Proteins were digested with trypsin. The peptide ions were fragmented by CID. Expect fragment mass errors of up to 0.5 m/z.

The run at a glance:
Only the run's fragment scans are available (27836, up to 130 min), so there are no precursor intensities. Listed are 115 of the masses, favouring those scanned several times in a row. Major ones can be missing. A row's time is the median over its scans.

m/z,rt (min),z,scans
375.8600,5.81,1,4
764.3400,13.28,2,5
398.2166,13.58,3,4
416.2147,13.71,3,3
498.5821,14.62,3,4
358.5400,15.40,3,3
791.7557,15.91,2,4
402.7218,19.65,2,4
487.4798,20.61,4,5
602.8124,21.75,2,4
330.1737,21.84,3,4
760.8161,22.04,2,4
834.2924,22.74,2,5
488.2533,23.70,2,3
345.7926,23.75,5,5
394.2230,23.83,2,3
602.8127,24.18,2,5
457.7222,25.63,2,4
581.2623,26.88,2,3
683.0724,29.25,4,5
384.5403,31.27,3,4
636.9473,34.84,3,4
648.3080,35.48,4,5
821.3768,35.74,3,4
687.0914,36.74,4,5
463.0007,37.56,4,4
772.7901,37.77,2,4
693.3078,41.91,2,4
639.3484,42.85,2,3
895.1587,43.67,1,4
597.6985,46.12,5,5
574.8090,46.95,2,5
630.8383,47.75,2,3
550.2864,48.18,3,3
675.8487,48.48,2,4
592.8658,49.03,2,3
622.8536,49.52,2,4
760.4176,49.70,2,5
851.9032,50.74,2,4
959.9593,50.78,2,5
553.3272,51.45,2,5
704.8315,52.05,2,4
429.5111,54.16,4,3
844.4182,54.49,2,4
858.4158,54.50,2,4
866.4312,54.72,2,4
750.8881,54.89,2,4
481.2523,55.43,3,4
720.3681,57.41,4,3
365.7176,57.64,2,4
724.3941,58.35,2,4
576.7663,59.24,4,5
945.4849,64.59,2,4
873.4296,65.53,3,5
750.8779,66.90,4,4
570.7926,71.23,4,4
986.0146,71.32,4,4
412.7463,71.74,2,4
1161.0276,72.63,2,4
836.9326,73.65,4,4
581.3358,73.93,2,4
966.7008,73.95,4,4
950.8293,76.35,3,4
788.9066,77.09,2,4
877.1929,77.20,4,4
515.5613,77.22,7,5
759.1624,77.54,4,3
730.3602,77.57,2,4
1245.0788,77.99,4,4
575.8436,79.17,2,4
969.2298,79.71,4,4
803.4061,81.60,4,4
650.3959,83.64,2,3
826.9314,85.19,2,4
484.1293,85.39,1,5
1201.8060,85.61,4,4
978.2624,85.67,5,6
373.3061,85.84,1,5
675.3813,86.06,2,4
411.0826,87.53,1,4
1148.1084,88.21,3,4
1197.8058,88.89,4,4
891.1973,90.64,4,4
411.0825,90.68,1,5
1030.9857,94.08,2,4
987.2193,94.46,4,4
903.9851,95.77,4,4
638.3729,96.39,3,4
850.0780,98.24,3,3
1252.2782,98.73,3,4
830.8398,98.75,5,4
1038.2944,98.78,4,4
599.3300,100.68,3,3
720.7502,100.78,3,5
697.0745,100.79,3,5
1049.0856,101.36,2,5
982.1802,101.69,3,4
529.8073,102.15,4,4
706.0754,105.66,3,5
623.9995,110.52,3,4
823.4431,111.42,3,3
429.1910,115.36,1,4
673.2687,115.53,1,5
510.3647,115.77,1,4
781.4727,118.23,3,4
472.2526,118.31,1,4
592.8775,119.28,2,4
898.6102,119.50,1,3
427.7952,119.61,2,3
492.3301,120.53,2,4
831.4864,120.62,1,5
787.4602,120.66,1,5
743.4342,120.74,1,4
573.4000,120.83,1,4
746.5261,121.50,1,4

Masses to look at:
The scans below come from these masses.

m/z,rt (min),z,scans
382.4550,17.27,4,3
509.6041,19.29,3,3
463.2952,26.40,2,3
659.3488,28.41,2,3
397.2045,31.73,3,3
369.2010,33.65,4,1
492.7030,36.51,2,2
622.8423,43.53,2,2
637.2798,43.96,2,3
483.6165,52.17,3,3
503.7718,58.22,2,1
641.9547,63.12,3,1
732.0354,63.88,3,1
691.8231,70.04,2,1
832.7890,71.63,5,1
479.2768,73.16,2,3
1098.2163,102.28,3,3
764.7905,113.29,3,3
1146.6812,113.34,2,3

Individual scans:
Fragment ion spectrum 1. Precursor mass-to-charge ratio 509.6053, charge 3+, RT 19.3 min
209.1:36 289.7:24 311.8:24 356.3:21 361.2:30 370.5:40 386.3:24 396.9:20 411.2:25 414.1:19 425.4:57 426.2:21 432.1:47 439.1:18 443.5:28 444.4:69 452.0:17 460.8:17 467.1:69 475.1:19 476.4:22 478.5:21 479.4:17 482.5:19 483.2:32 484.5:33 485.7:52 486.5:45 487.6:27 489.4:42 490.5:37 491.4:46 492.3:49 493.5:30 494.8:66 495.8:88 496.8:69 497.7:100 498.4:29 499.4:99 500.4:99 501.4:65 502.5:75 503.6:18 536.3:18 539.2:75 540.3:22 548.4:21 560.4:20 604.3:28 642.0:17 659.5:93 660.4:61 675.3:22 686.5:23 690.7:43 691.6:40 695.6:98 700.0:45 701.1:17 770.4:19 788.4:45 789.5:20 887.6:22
Matches: {"HASDKTVEVKPGMK": "secure"}
Interpreted peaks: {"y4": 432.1, "y5": 560.4, "y6": 659.5, "y7": 788.4, "y8": 887.6, "y8++": 444.4, "y9++": 494.8, "y13++": 695.6, "b2": 209.1, "b5": 539.2, "b7++": 370.5, "b9++": 484.5, "b10++": 548.4, "b13++": 690.7, "y4-H2O": 414.1, "b7-H2O++": 361.2, "b4 or y11+++": 411.2, "b5 isotope": 540.3, "y7 isotope": 789.5}

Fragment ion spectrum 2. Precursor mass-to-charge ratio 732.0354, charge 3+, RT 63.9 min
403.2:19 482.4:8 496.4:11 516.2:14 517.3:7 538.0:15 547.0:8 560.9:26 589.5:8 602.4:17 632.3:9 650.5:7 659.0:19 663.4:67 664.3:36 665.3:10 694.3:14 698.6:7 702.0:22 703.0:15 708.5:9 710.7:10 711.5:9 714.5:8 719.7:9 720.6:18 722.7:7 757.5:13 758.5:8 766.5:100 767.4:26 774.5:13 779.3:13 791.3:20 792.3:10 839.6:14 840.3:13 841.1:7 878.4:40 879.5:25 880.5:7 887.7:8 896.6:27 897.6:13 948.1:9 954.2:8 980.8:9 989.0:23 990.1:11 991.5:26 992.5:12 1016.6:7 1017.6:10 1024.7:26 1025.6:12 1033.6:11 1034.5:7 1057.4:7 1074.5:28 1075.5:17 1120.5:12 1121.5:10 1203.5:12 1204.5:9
Matches: none found

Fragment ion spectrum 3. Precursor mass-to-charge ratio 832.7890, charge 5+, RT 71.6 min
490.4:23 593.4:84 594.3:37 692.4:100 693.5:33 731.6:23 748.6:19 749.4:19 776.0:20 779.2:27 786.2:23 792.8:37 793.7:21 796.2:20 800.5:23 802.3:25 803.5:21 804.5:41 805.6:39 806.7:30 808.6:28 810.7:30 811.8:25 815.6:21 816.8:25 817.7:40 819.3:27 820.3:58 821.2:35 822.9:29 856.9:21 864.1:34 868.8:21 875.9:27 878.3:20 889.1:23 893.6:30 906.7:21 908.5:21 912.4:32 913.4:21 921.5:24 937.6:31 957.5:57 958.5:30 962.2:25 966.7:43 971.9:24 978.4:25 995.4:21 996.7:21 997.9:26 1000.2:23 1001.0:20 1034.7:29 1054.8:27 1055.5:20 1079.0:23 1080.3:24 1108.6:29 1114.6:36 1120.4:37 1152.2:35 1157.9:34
Matches: not identified

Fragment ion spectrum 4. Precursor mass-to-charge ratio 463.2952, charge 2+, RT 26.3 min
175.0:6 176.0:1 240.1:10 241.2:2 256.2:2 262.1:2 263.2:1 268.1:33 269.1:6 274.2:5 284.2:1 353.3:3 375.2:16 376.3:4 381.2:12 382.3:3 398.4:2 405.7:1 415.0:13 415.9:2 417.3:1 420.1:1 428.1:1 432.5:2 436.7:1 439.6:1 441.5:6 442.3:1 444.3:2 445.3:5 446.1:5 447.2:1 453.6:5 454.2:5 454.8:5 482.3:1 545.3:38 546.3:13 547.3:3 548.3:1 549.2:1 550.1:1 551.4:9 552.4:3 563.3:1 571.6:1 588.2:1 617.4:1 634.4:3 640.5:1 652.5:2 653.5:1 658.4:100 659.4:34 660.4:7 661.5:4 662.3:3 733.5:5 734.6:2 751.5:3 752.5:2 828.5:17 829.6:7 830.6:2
Matches: {"PK[+42.0106]IK[+42.0106]TVR": "secure"}
Interpreted peaks: {"y1": 175.0, "y2": 274.2, "y3": 375.2, "y4": 545.3, "y5": 658.4, "y6": 828.5, "y6++": 415.0, "b2": 268.1, "b3": 381.2, "b4": 551.4, "b5": 652.5, "b6": 751.5, "b5-H2O": 634.4, "b6-H2O": 733.5, "a2": 240.1, "a3": 353.3, "y3 isotope": 376.3, "b3 isotope": 382.3, "y4 isotope": 546.3, "b4 isotope": 552.4, "b5 isotope": 653.5, "y5 isotope": 659.4, "b6-H2O isotope": 734.6, "y6 isotope": 829.6}

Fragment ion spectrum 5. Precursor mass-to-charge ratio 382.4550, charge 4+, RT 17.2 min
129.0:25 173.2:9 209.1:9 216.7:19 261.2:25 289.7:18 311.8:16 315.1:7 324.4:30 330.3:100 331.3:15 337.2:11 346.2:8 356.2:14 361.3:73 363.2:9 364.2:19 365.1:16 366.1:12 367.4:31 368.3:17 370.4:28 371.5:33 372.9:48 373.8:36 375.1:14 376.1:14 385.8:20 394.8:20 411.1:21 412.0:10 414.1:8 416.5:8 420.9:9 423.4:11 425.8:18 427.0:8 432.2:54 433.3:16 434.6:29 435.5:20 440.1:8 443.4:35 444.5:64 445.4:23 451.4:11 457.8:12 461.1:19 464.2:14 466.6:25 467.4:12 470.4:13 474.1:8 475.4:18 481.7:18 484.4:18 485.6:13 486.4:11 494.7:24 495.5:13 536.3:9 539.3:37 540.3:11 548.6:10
Same neutral mass as scan 1, in a different charge state, but 2 min earlier. The peaks in common include that scan's b2, b5, b7++, b9++, b10++, y4 and y8++.
Matches: {"HASDKTVEVKPGMK": "secure"}
Interpreted peaks: {"y4": 432.2, "y7++": 394.8, "y8++": 444.5, "b2": 209.1, "b4": 411.1, "b5": 539.3, "b7++": 370.4, "b9++": 484.4, "b10++": 548.6, "y4-H2O": 414.1, "b7-H2O++": 361.3, "y9+++ or y6++": 330.3, "y4 isotope": 433.3, "b5 isotope": 540.3}

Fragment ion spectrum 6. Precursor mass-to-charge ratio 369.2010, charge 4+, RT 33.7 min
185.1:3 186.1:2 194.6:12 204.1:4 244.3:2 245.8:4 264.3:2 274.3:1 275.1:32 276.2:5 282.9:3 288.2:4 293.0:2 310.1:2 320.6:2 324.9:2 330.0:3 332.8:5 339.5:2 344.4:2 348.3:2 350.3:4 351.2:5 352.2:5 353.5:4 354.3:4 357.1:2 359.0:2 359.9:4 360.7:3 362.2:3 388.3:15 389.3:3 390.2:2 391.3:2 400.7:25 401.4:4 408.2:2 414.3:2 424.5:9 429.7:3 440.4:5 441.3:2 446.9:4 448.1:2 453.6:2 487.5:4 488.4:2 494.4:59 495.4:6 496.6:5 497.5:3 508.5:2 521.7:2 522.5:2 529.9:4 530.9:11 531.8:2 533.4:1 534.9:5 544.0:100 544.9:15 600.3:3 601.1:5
Matches: {"GAQMVDK[+42.0106]AGWIKK": "outside chance", "GAQMVDKAGWIKK[+42.0106]": "outside chance", "GAQMVDKAGWIK[+42.0106]K": "outside chance"}
Interpreted peaks (first sequence): {"y2": 275.1, "y8++": 494.4, "y3++ or b4++": 194.6, "y3 or b4": 388.3, "y9++ or b10++": 544.0}

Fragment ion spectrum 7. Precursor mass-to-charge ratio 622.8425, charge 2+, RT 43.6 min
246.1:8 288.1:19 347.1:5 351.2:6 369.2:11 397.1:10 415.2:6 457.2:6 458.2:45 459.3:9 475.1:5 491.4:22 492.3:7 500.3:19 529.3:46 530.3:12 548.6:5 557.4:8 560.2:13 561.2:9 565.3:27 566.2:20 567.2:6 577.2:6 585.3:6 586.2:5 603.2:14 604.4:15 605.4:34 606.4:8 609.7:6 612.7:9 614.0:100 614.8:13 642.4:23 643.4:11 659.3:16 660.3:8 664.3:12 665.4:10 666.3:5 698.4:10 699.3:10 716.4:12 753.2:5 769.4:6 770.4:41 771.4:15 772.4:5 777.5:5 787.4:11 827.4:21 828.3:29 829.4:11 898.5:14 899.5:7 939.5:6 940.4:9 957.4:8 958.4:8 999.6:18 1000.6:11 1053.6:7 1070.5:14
Matches: {"MNTQQLAK[+42.0106]LR": "secure"}
Interpreted peaks: {"y2": 288.1, "y3": 458.2, "y4": 529.3, "y5": 642.4, "y6": 770.4, "y7": 898.5, "y8": 999.6, "y8++": 500.3, "y9++": 557.4, "b2": 246.1, "b3": 347.1, "b4": 475.1, "b5": 603.2, "b6": 716.4, "b7": 787.4, "b8": 957.4, "b9": 1070.5, "b4-H2O": 457.2, "b5-H2O": 585.3, "b6-H2O": 698.4, "b6-NH3": 699.3, "b7-H2O": 769.4, "b8-H2O": 939.5, "b8-NH3": 940.4, "b9-NH3": 1053.6, "prec-H2O++": 614.0, "y3 isotope": 459.3, "y4 isotope": 530.3, "y5 isotope": 643.4, "y6 isotope": 771.4, "y7 isotope": 899.5, "y8 isotope": 1000.6}

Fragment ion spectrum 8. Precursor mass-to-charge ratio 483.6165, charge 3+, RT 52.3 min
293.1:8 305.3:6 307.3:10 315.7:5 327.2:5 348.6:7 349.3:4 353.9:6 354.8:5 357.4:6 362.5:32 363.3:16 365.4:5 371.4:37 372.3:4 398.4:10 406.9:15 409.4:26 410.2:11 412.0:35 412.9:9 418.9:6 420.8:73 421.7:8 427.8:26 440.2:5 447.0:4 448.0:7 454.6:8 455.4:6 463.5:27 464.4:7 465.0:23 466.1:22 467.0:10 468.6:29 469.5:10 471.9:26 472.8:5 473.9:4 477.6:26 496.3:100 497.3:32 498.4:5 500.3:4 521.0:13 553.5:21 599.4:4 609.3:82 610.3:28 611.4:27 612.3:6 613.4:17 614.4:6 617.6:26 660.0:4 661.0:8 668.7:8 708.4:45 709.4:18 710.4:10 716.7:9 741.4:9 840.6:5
Matches: {"KRSGAIQVLSSFR": "secure"}
Interpreted peaks: {"y3": 409.4, "y4": 496.3, "y5": 609.3, "y6": 708.4, "y7++": 418.9, "y12++": 661.0, "b5": 500.3, "b6": 613.4, "b6++": 307.3, "b7": 741.4, "b7++": 371.4, "b8": 840.6, "b8++": 420.8, "b10++": 521.0, "b7-H2O++": 362.5, "b8-H2O++": 412.0, "y4 isotope": 497.3, "y5 isotope": 610.3, "b6 isotope": 614.4, "y6 isotope": 709.4}

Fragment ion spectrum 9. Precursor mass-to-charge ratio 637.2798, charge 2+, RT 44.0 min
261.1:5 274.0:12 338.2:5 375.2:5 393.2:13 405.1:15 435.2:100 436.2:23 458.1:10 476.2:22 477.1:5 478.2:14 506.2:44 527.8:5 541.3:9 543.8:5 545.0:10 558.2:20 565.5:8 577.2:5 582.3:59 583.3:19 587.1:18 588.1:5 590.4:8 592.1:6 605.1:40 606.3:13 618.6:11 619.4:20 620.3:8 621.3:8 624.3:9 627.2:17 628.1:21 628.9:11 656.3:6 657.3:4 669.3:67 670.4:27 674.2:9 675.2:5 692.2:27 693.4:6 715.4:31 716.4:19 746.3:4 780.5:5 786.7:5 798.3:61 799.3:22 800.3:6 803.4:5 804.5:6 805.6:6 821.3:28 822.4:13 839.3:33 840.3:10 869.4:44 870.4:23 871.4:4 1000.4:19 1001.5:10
Matches: {"SGEMAESFPYR": "secure"}
Interpreted peaks: {"y2": 338.2, "y3": 435.2, "y4": 582.3, "y5": 669.3, "y6": 798.3, "y7": 869.4, "y8": 1000.4, "b3": 274.0, "b4": 405.1, "b5": 476.2, "b6": 605.1, "b7": 692.2, "b8": 839.3, "y6-H2O": 780.5, "b5-H2O": 458.1, "b6-H2O": 587.1, "b7-H2O": 674.2, "b8-H2O": 821.3, "a6": 577.2, "prec-H2O++": 628.1, "y3 isotope": 436.2, "b5 isotope": 477.1, "y4 isotope": 583.3, "b6-H2O isotope": 588.1, "b6 isotope": 606.3, "y5 isotope": 670.4, "b7 isotope": 693.4, "y6 isotope": 799.3, "b8-H2O isotope": 822.4, "b8 isotope": 840.3, "y7 isotope": 870.4, "y8 isotope": 1001.5}

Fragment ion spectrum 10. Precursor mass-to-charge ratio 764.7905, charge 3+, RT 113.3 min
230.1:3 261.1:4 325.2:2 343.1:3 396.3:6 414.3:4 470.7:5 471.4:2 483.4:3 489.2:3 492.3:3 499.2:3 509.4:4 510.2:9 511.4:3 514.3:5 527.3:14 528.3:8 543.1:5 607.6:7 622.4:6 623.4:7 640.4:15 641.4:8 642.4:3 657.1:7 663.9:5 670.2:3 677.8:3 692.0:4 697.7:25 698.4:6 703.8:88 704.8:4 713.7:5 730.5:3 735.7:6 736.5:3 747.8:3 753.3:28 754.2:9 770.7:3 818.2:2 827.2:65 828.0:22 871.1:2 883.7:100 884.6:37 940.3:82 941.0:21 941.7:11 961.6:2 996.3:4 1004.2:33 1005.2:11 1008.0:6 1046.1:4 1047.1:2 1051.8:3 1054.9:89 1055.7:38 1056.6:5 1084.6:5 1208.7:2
Matches: {"AITQLILNLVEGSPIKLIDGGK": "secure"}
Interpreted peaks: {"y3": 261.1, "y5": 489.2, "y7": 730.5, "y11": 1084.6, "y11++": 543.1, "y13++": 657.1, "y15++": 770.7, "y16++": 827.2, "y17++": 883.7, "y18++": 940.3, "y19++": 1004.2, "y20++": 1054.9, "y20+++": 703.8, "b4": 414.3, "b5": 527.3, "b6": 640.4, "b7": 753.3, "b11": 1208.7, "b4-H2O": 396.3, "b5-H2O": 509.4, "b5-NH3": 510.2, "b6-H2O": 622.4, "b6-NH3": 623.4, "b7-NH3": 736.5, "y20-H2O+++ or y20-NH3+++": 697.7, "b5-NH3 isotope": 511.4, "b6 isotope": 641.4, "b7 isotope": 754.2}

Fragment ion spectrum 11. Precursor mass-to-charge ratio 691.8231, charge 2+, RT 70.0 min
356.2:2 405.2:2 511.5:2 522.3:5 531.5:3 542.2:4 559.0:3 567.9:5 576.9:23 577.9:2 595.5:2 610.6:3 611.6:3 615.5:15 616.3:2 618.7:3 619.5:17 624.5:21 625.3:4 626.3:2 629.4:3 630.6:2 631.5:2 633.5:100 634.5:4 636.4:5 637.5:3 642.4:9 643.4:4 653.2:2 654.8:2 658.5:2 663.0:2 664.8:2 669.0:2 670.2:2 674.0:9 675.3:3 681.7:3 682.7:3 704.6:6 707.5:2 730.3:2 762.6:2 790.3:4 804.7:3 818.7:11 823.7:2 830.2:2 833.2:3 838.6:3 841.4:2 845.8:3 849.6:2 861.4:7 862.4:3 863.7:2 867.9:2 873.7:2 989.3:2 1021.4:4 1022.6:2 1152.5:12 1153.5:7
Matches: {"RAQWSTMC[+57.0215]MLV": "secure"}
Interpreted peaks: {"y4": 522.3, "y7": 841.4, "b3": 356.2, "b4": 542.2, "b5": 629.4, "b6": 730.3, "b7": 861.4, "b8": 1021.4, "b9": 1152.5, "b9++": 576.9, "b10++": 633.5, "b7 isotope": 862.4, "b8 isotope": 1022.6, "b9 isotope": 1153.5}

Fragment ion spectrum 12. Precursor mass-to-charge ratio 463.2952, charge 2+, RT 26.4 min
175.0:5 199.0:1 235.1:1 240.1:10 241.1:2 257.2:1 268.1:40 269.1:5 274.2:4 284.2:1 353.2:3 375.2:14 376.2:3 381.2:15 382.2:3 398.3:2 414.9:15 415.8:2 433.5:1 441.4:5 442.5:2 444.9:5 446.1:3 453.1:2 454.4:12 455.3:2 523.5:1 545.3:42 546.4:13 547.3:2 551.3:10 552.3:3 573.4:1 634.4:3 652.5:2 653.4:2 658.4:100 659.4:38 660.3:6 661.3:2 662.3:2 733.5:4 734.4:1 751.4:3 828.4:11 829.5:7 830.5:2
Same precursor as scan 4 and at about the same time. Shared peaks include that scan's b6, y1, y2, y3, y4, y5, y6 and y6++.
Matches: {"PK[+42.0106]IK[+42.0106]TVR": "secure"}
Interpreted peaks: {"y1": 175.0, "y2": 274.2, "y3": 375.2, "y4": 545.3, "y5": 658.4, "y6": 828.4, "y6++": 414.9, "b2": 268.1, "b3": 381.2, "b4": 551.3, "b5": 652.5, "b6": 751.4, "b5-H2O": 634.4, "b6-H2O": 733.5, "a2": 240.1, "a3": 353.2, "prec-H2O++": 454.4, "y3 isotope": 376.2, "b3 isotope": 382.2, "y4 isotope": 546.4, "b4 isotope": 552.3, "y5 isotope": 659.4, "y6 isotope": 829.5}

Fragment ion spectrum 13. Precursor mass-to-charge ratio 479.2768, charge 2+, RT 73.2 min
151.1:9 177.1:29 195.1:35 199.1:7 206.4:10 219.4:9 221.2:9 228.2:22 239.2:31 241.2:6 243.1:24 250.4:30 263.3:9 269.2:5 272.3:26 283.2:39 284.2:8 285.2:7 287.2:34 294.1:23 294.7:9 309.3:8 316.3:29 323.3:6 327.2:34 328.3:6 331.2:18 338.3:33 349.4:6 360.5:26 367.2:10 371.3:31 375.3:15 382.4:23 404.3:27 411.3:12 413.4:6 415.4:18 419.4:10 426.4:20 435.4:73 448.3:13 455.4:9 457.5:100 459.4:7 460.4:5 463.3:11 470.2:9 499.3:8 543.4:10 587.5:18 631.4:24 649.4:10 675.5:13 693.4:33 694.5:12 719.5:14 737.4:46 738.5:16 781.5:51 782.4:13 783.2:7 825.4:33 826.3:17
Matches: not identified

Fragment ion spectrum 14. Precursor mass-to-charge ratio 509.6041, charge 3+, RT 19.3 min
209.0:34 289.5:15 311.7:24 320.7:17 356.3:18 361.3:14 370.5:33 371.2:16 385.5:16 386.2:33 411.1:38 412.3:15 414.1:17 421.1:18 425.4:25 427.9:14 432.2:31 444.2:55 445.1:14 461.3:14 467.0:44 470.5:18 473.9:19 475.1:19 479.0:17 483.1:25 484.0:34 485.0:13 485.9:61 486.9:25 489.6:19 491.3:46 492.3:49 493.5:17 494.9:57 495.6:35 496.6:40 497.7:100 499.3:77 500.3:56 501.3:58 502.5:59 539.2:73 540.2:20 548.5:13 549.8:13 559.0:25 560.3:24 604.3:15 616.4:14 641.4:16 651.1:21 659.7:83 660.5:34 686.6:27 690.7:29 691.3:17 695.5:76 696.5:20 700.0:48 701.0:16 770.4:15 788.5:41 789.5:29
Same neutral mass as scan 5, in a different charge state, but 2 min later. Recurring here: scan 5's b2, b4, b5, b7++, b10++, y4 and y8++.
Matches: {"HASDKTVEVKPGMK": "secure"}
Interpreted peaks: {"y4": 432.2, "y7": 788.5, "y8++": 444.2, "y9++": 494.9, "y10++": 559.0, "y13++": 695.5, "b2": 209.0, "b4": 411.1, "b5": 539.2, "b6++": 320.7, "b7++": 370.5, "b10++": 548.5, "y6-H2O": 641.4, "y11++ or b12-H2O++": 616.4, "y12++ or y6": 659.7, "b5 isotope": 540.2}

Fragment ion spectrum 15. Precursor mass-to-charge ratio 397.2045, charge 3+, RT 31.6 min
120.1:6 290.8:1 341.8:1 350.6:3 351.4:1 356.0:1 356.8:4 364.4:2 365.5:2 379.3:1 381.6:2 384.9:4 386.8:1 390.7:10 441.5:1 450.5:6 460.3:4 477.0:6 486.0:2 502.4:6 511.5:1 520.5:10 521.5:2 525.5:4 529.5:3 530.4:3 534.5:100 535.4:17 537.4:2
Matches: unassigned

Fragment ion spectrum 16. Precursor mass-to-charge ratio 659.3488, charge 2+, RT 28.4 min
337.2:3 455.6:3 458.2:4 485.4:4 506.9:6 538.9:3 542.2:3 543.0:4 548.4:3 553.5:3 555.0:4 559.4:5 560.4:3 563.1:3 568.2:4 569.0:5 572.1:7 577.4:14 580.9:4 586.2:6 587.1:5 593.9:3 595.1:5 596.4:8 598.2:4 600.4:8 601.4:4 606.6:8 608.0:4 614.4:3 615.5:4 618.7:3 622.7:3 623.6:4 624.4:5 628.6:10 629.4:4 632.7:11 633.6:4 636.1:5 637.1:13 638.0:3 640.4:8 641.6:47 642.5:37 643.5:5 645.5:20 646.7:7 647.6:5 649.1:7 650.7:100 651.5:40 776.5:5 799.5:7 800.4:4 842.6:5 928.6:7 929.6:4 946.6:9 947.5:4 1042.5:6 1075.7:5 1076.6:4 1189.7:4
Matches: {"KNEIDLESELK": "secure"}
Interpreted peaks: {"y8": 946.6, "y9": 1075.7, "y10": 1189.7, "b4": 485.4, "b5": 600.4, "b7": 842.6, "y4-H2O": 458.2, "y8-H2O": 928.6, "b10-H2O++": 577.4, "prec-H2O++": 650.7, "b5 isotope": 601.4, "y8 isotope": 947.5, "y9 isotope": 1076.6}

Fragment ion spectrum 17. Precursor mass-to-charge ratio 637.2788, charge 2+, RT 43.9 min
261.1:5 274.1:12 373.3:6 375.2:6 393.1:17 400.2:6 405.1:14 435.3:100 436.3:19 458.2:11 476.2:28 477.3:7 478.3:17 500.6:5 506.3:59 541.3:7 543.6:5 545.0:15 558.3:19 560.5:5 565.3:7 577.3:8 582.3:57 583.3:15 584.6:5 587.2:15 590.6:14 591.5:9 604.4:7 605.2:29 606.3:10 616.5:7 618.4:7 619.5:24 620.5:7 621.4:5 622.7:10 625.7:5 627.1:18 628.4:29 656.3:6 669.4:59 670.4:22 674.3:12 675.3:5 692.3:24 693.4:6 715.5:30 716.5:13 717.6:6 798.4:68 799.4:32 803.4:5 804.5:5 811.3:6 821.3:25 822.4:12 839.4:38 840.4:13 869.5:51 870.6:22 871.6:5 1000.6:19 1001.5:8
Same precursor as scan 9 and at about the same time. Shared peaks include scan 9's b7, b8, y3, y4, y5, y6, y7 and y8.
Matches: {"SGEMAESFPYR": "secure"}
Interpreted peaks: {"y3": 435.3, "y4": 582.3, "y5": 669.4, "y6": 798.4, "y7": 869.5, "y8": 1000.6, "b3": 274.1, "b4": 405.1, "b5": 476.2, "b6": 605.2, "b7": 692.3, "b8": 839.4, "b5-H2O": 458.2, "b6-H2O": 587.2, "b7-H2O": 674.3, "b8-H2O": 821.3, "a6": 577.3, "a8": 811.3, "prec-H2O++": 628.4, "y3 isotope": 436.3, "b5 isotope": 477.3, "y4 isotope": 583.3, "b6 isotope": 606.3, "y5 isotope": 670.4, "b7 isotope": 693.4, "y6 isotope": 799.4, "b8-H2O isotope": 822.4, "b8 isotope": 840.4, "y7 isotope": 870.6, "y8 isotope": 1001.5}

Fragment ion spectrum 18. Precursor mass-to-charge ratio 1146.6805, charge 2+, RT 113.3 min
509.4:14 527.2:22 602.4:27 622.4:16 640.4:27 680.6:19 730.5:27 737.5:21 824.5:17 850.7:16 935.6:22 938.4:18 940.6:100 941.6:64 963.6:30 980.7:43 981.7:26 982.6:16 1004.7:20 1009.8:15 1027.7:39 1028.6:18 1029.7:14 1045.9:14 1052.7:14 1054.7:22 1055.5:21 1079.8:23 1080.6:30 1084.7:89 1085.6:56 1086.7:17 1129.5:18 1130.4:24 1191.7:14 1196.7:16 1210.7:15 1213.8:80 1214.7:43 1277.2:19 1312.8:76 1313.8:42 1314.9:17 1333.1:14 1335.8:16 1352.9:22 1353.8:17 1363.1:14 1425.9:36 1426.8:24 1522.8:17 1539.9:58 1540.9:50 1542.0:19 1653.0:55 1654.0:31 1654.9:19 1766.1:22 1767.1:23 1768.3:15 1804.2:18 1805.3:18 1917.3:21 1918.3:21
The same neutral mass as scan 10, in a different charge state and at about the same time. The peaks in common include that scan's b6, y7, y11 and y20++.
Matches: {"AITQLILNLVEGSPIKLIDGGK": "secure"}
Interpreted peaks: {"y6": 602.4, "y7": 730.5, "y9": 940.6, "y10": 1027.7, "y11": 1084.7, "y12": 1213.8, "y13": 1312.8, "y14": 1425.9, "y15": 1539.9, "y16": 1653.0, "y17": 1766.1, "y20++": 1054.7, "b6": 640.4, "b9": 980.7, "b10": 1079.8, "b13": 1352.9, "b17": 1804.2, "b18": 1917.3, "b5-H2O": 509.4, "b6-H2O": 622.4, "b8-NH3": 850.7, "b9-NH3": 963.6, "b11-NH3": 1191.7, "b13-NH3": 1335.8, "y9 isotope": 941.6, "b9 isotope": 981.7, "y10 isotope": 1028.6, "y11 isotope": 1085.6, "y12 isotope": 1214.7, "y13 isotope": 1313.8, "b13 isotope": 1353.8, "y14 isotope": 1426.8, "y15 isotope": 1540.9, "y16 isotope": 1654.0, "y17 isotope": 1767.1, "b17 isotope": 1805.3, "b18 isotope": 1918.3}

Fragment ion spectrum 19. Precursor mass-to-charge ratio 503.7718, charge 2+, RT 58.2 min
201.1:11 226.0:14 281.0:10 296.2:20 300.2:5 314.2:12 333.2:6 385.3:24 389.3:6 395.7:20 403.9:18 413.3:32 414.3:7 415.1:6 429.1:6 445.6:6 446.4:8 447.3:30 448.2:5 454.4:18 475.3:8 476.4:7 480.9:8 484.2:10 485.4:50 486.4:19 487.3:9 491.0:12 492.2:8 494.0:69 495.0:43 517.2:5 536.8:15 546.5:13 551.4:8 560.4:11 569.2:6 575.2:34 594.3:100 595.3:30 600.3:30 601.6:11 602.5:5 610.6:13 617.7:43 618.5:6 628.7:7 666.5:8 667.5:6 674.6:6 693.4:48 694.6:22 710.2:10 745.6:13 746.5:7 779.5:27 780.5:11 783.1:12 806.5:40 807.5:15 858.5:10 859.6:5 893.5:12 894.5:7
Matches: {"ISLVFYQH": "favoured", "LSLVFYQH": "outside chance"}
Interpreted peaks (first sequence): {"y3": 447.3, "y4": 594.3, "y5": 693.4, "y6": 806.5, "y6++": 403.9, "y7": 893.5, "b2": 201.1, "b3": 314.2, "b4": 413.3, "b5": 560.4, "b3-H2O": 296.2, "a4": 385.3, "b4 isotope": 414.3, "y3 isotope": 448.2, "y4 isotope": 595.3, "y5 isotope": 694.6, "y6 isotope": 807.5, "y7 isotope": 894.5}

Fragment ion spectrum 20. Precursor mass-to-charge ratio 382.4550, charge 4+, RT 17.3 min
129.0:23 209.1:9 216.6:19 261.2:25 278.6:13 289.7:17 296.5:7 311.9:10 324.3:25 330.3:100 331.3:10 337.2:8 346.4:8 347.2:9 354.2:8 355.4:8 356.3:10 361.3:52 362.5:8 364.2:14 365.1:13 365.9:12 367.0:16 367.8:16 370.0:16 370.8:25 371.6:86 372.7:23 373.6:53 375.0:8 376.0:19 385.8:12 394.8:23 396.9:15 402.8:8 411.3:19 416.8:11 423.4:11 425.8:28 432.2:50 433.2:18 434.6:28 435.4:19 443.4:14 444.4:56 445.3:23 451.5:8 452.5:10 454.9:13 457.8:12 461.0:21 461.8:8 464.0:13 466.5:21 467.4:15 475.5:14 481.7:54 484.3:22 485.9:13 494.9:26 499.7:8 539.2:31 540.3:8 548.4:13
Same precursor as scan 5 and at about the same time. The peaks in common include that scan's b2, b5, b9++, b10++, y4, y7++ and y8++.
Matches: {"HASDKTVEVKPGMK": "secure"}
Interpreted peaks: {"y4": 432.2, "y7++": 394.8, "y8++": 444.4, "y9++": 494.9, "b2": 209.1, "b5": 539.2, "b9++": 484.3, "b10++": 548.4, "b7-H2O++": 361.3, "y9+++ or y6++": 330.3, "y4 isotope": 433.2, "b5 isotope": 540.3}

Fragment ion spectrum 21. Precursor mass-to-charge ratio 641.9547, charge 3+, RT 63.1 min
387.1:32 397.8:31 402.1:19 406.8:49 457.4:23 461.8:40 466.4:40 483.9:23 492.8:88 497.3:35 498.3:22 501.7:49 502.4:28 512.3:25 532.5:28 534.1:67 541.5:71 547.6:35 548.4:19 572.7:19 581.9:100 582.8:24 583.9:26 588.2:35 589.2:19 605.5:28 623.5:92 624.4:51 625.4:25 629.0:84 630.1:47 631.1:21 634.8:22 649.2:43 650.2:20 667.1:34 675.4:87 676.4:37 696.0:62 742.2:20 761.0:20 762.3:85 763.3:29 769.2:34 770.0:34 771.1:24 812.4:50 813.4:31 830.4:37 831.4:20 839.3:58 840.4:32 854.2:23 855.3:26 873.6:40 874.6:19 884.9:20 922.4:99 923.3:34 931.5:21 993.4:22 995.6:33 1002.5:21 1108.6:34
Matches: {"EGRPFSGVTAC[+57.0215]LDFC[+57.0215]AH": "secure"}
Interpreted peaks: {"y3": 387.1, "y4": 534.1, "y5": 649.2, "y6": 762.3, "y7": 922.4, "y8": 993.4, "y8++": 497.3, "y9++": 547.6, "b8": 830.4, "b9": 931.5, "b9++": 466.4, "b10": 1002.5, "b10++": 501.7, "b11++": 581.9, "b13++": 696.0, "b14++": 769.2, "b16++": 884.9, "b9-H2O++": 457.4, "y5 isotope": 650.2, "y6 isotope": 763.3, "b8 isotope": 831.4, "y7 isotope": 923.3}

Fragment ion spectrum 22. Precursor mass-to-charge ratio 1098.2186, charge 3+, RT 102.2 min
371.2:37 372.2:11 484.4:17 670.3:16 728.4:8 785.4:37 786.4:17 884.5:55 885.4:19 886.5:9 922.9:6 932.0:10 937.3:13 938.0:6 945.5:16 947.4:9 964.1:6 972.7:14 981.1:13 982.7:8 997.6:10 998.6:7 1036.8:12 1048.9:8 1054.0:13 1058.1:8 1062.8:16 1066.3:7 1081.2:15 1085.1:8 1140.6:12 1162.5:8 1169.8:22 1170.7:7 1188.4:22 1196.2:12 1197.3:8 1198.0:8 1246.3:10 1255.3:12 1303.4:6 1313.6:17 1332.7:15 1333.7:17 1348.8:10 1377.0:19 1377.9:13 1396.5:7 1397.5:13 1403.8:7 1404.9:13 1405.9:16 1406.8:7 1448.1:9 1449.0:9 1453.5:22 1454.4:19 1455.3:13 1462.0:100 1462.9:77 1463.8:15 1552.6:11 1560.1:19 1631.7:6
Matches: {"QAMAAGEKLFDWGGAENLAYATLVDEGIPVR": "secure"}
Interpreted peaks: {"y3": 371.2, "y4": 484.4, "y6": 670.3, "y7": 785.4, "y8": 884.5, "y9": 997.6, "y11": 1169.8, "y12": 1332.7, "y13": 1403.8, "y20++": 1066.3, "b11": 1162.5, "b12": 1348.8, "b18++": 945.5, "b19++": 981.1, "b20++": 1062.8, "b26++": 1377.0, "b28++": 1462.0, "b30++": 1560.1, "y19-H2O++": 964.1, "b23-H2O++": 1196.2, "b20-NH3++ or b20-H2O++": 1054.0, "y3 isotope": 372.2, "y7 isotope": 786.4, "y8 isotope": 885.4, "y9 isotope": 998.6, "y11 isotope": 1170.7}

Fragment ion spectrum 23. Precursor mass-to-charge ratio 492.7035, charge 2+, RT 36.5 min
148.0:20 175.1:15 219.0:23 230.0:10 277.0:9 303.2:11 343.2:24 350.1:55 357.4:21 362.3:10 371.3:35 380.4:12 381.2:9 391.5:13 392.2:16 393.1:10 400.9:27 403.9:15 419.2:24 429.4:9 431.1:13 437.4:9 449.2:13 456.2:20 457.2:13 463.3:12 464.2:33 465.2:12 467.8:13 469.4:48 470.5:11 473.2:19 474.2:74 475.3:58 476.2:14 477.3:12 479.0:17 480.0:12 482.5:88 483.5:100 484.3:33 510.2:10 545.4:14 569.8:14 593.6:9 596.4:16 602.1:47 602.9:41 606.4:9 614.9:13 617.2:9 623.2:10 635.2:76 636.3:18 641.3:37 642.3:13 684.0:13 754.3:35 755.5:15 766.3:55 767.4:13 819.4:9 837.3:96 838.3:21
Matches: {"FVDSGEMAE": "probable"}
Interpreted peaks: {"y1": 148.0, "y2": 219.0, "y3": 350.1, "y4": 479.0, "y6": 623.2, "y8": 837.3, "b4": 449.2, "b6": 635.2, "b7": 766.3, "b4-H2O": 431.1, "b6-H2O": 617.2, "b8-H2O or y8-H2O": 819.4, "prec-H2O++": 483.5, "b6 isotope": 636.3, "b7 isotope": 767.4, "y8 isotope": 838.3}

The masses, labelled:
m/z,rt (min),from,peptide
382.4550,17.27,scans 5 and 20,HASDKTVEVKPGMK
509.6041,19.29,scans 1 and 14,HASDKTVEVKPGMK
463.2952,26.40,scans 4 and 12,PK[+42.0106]IK[+42.0106]TVR
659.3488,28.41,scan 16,KNEIDLESELK
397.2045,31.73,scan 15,unlabelled
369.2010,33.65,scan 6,GAQMVDK[+42.0106]AGWIKK (only a guess)
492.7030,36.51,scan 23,FVDSGEMAE
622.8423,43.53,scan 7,MNTQQLAK[+42.0106]LR
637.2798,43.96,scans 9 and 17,SGEMAESFPYR
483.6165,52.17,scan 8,KRSGAIQVLSSFR
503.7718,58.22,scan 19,ISLVFYQH (I or L uncertain)
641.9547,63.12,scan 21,EGRPFSGVTAC[+57.0215]LDFC[+57.0215]AH
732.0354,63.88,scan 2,unlabelled
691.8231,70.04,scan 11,RAQWSTMC[+57.0215]MLV
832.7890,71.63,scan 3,unlabelled
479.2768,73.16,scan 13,unlabelled
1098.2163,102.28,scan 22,QAMAAGEKLFDWGGAENLAYATLVDEGIPVR
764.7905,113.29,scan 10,AITQLILNLVEGSPIKLIDGGK
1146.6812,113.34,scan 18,AITQLILNLVEGSPIKLIDGGK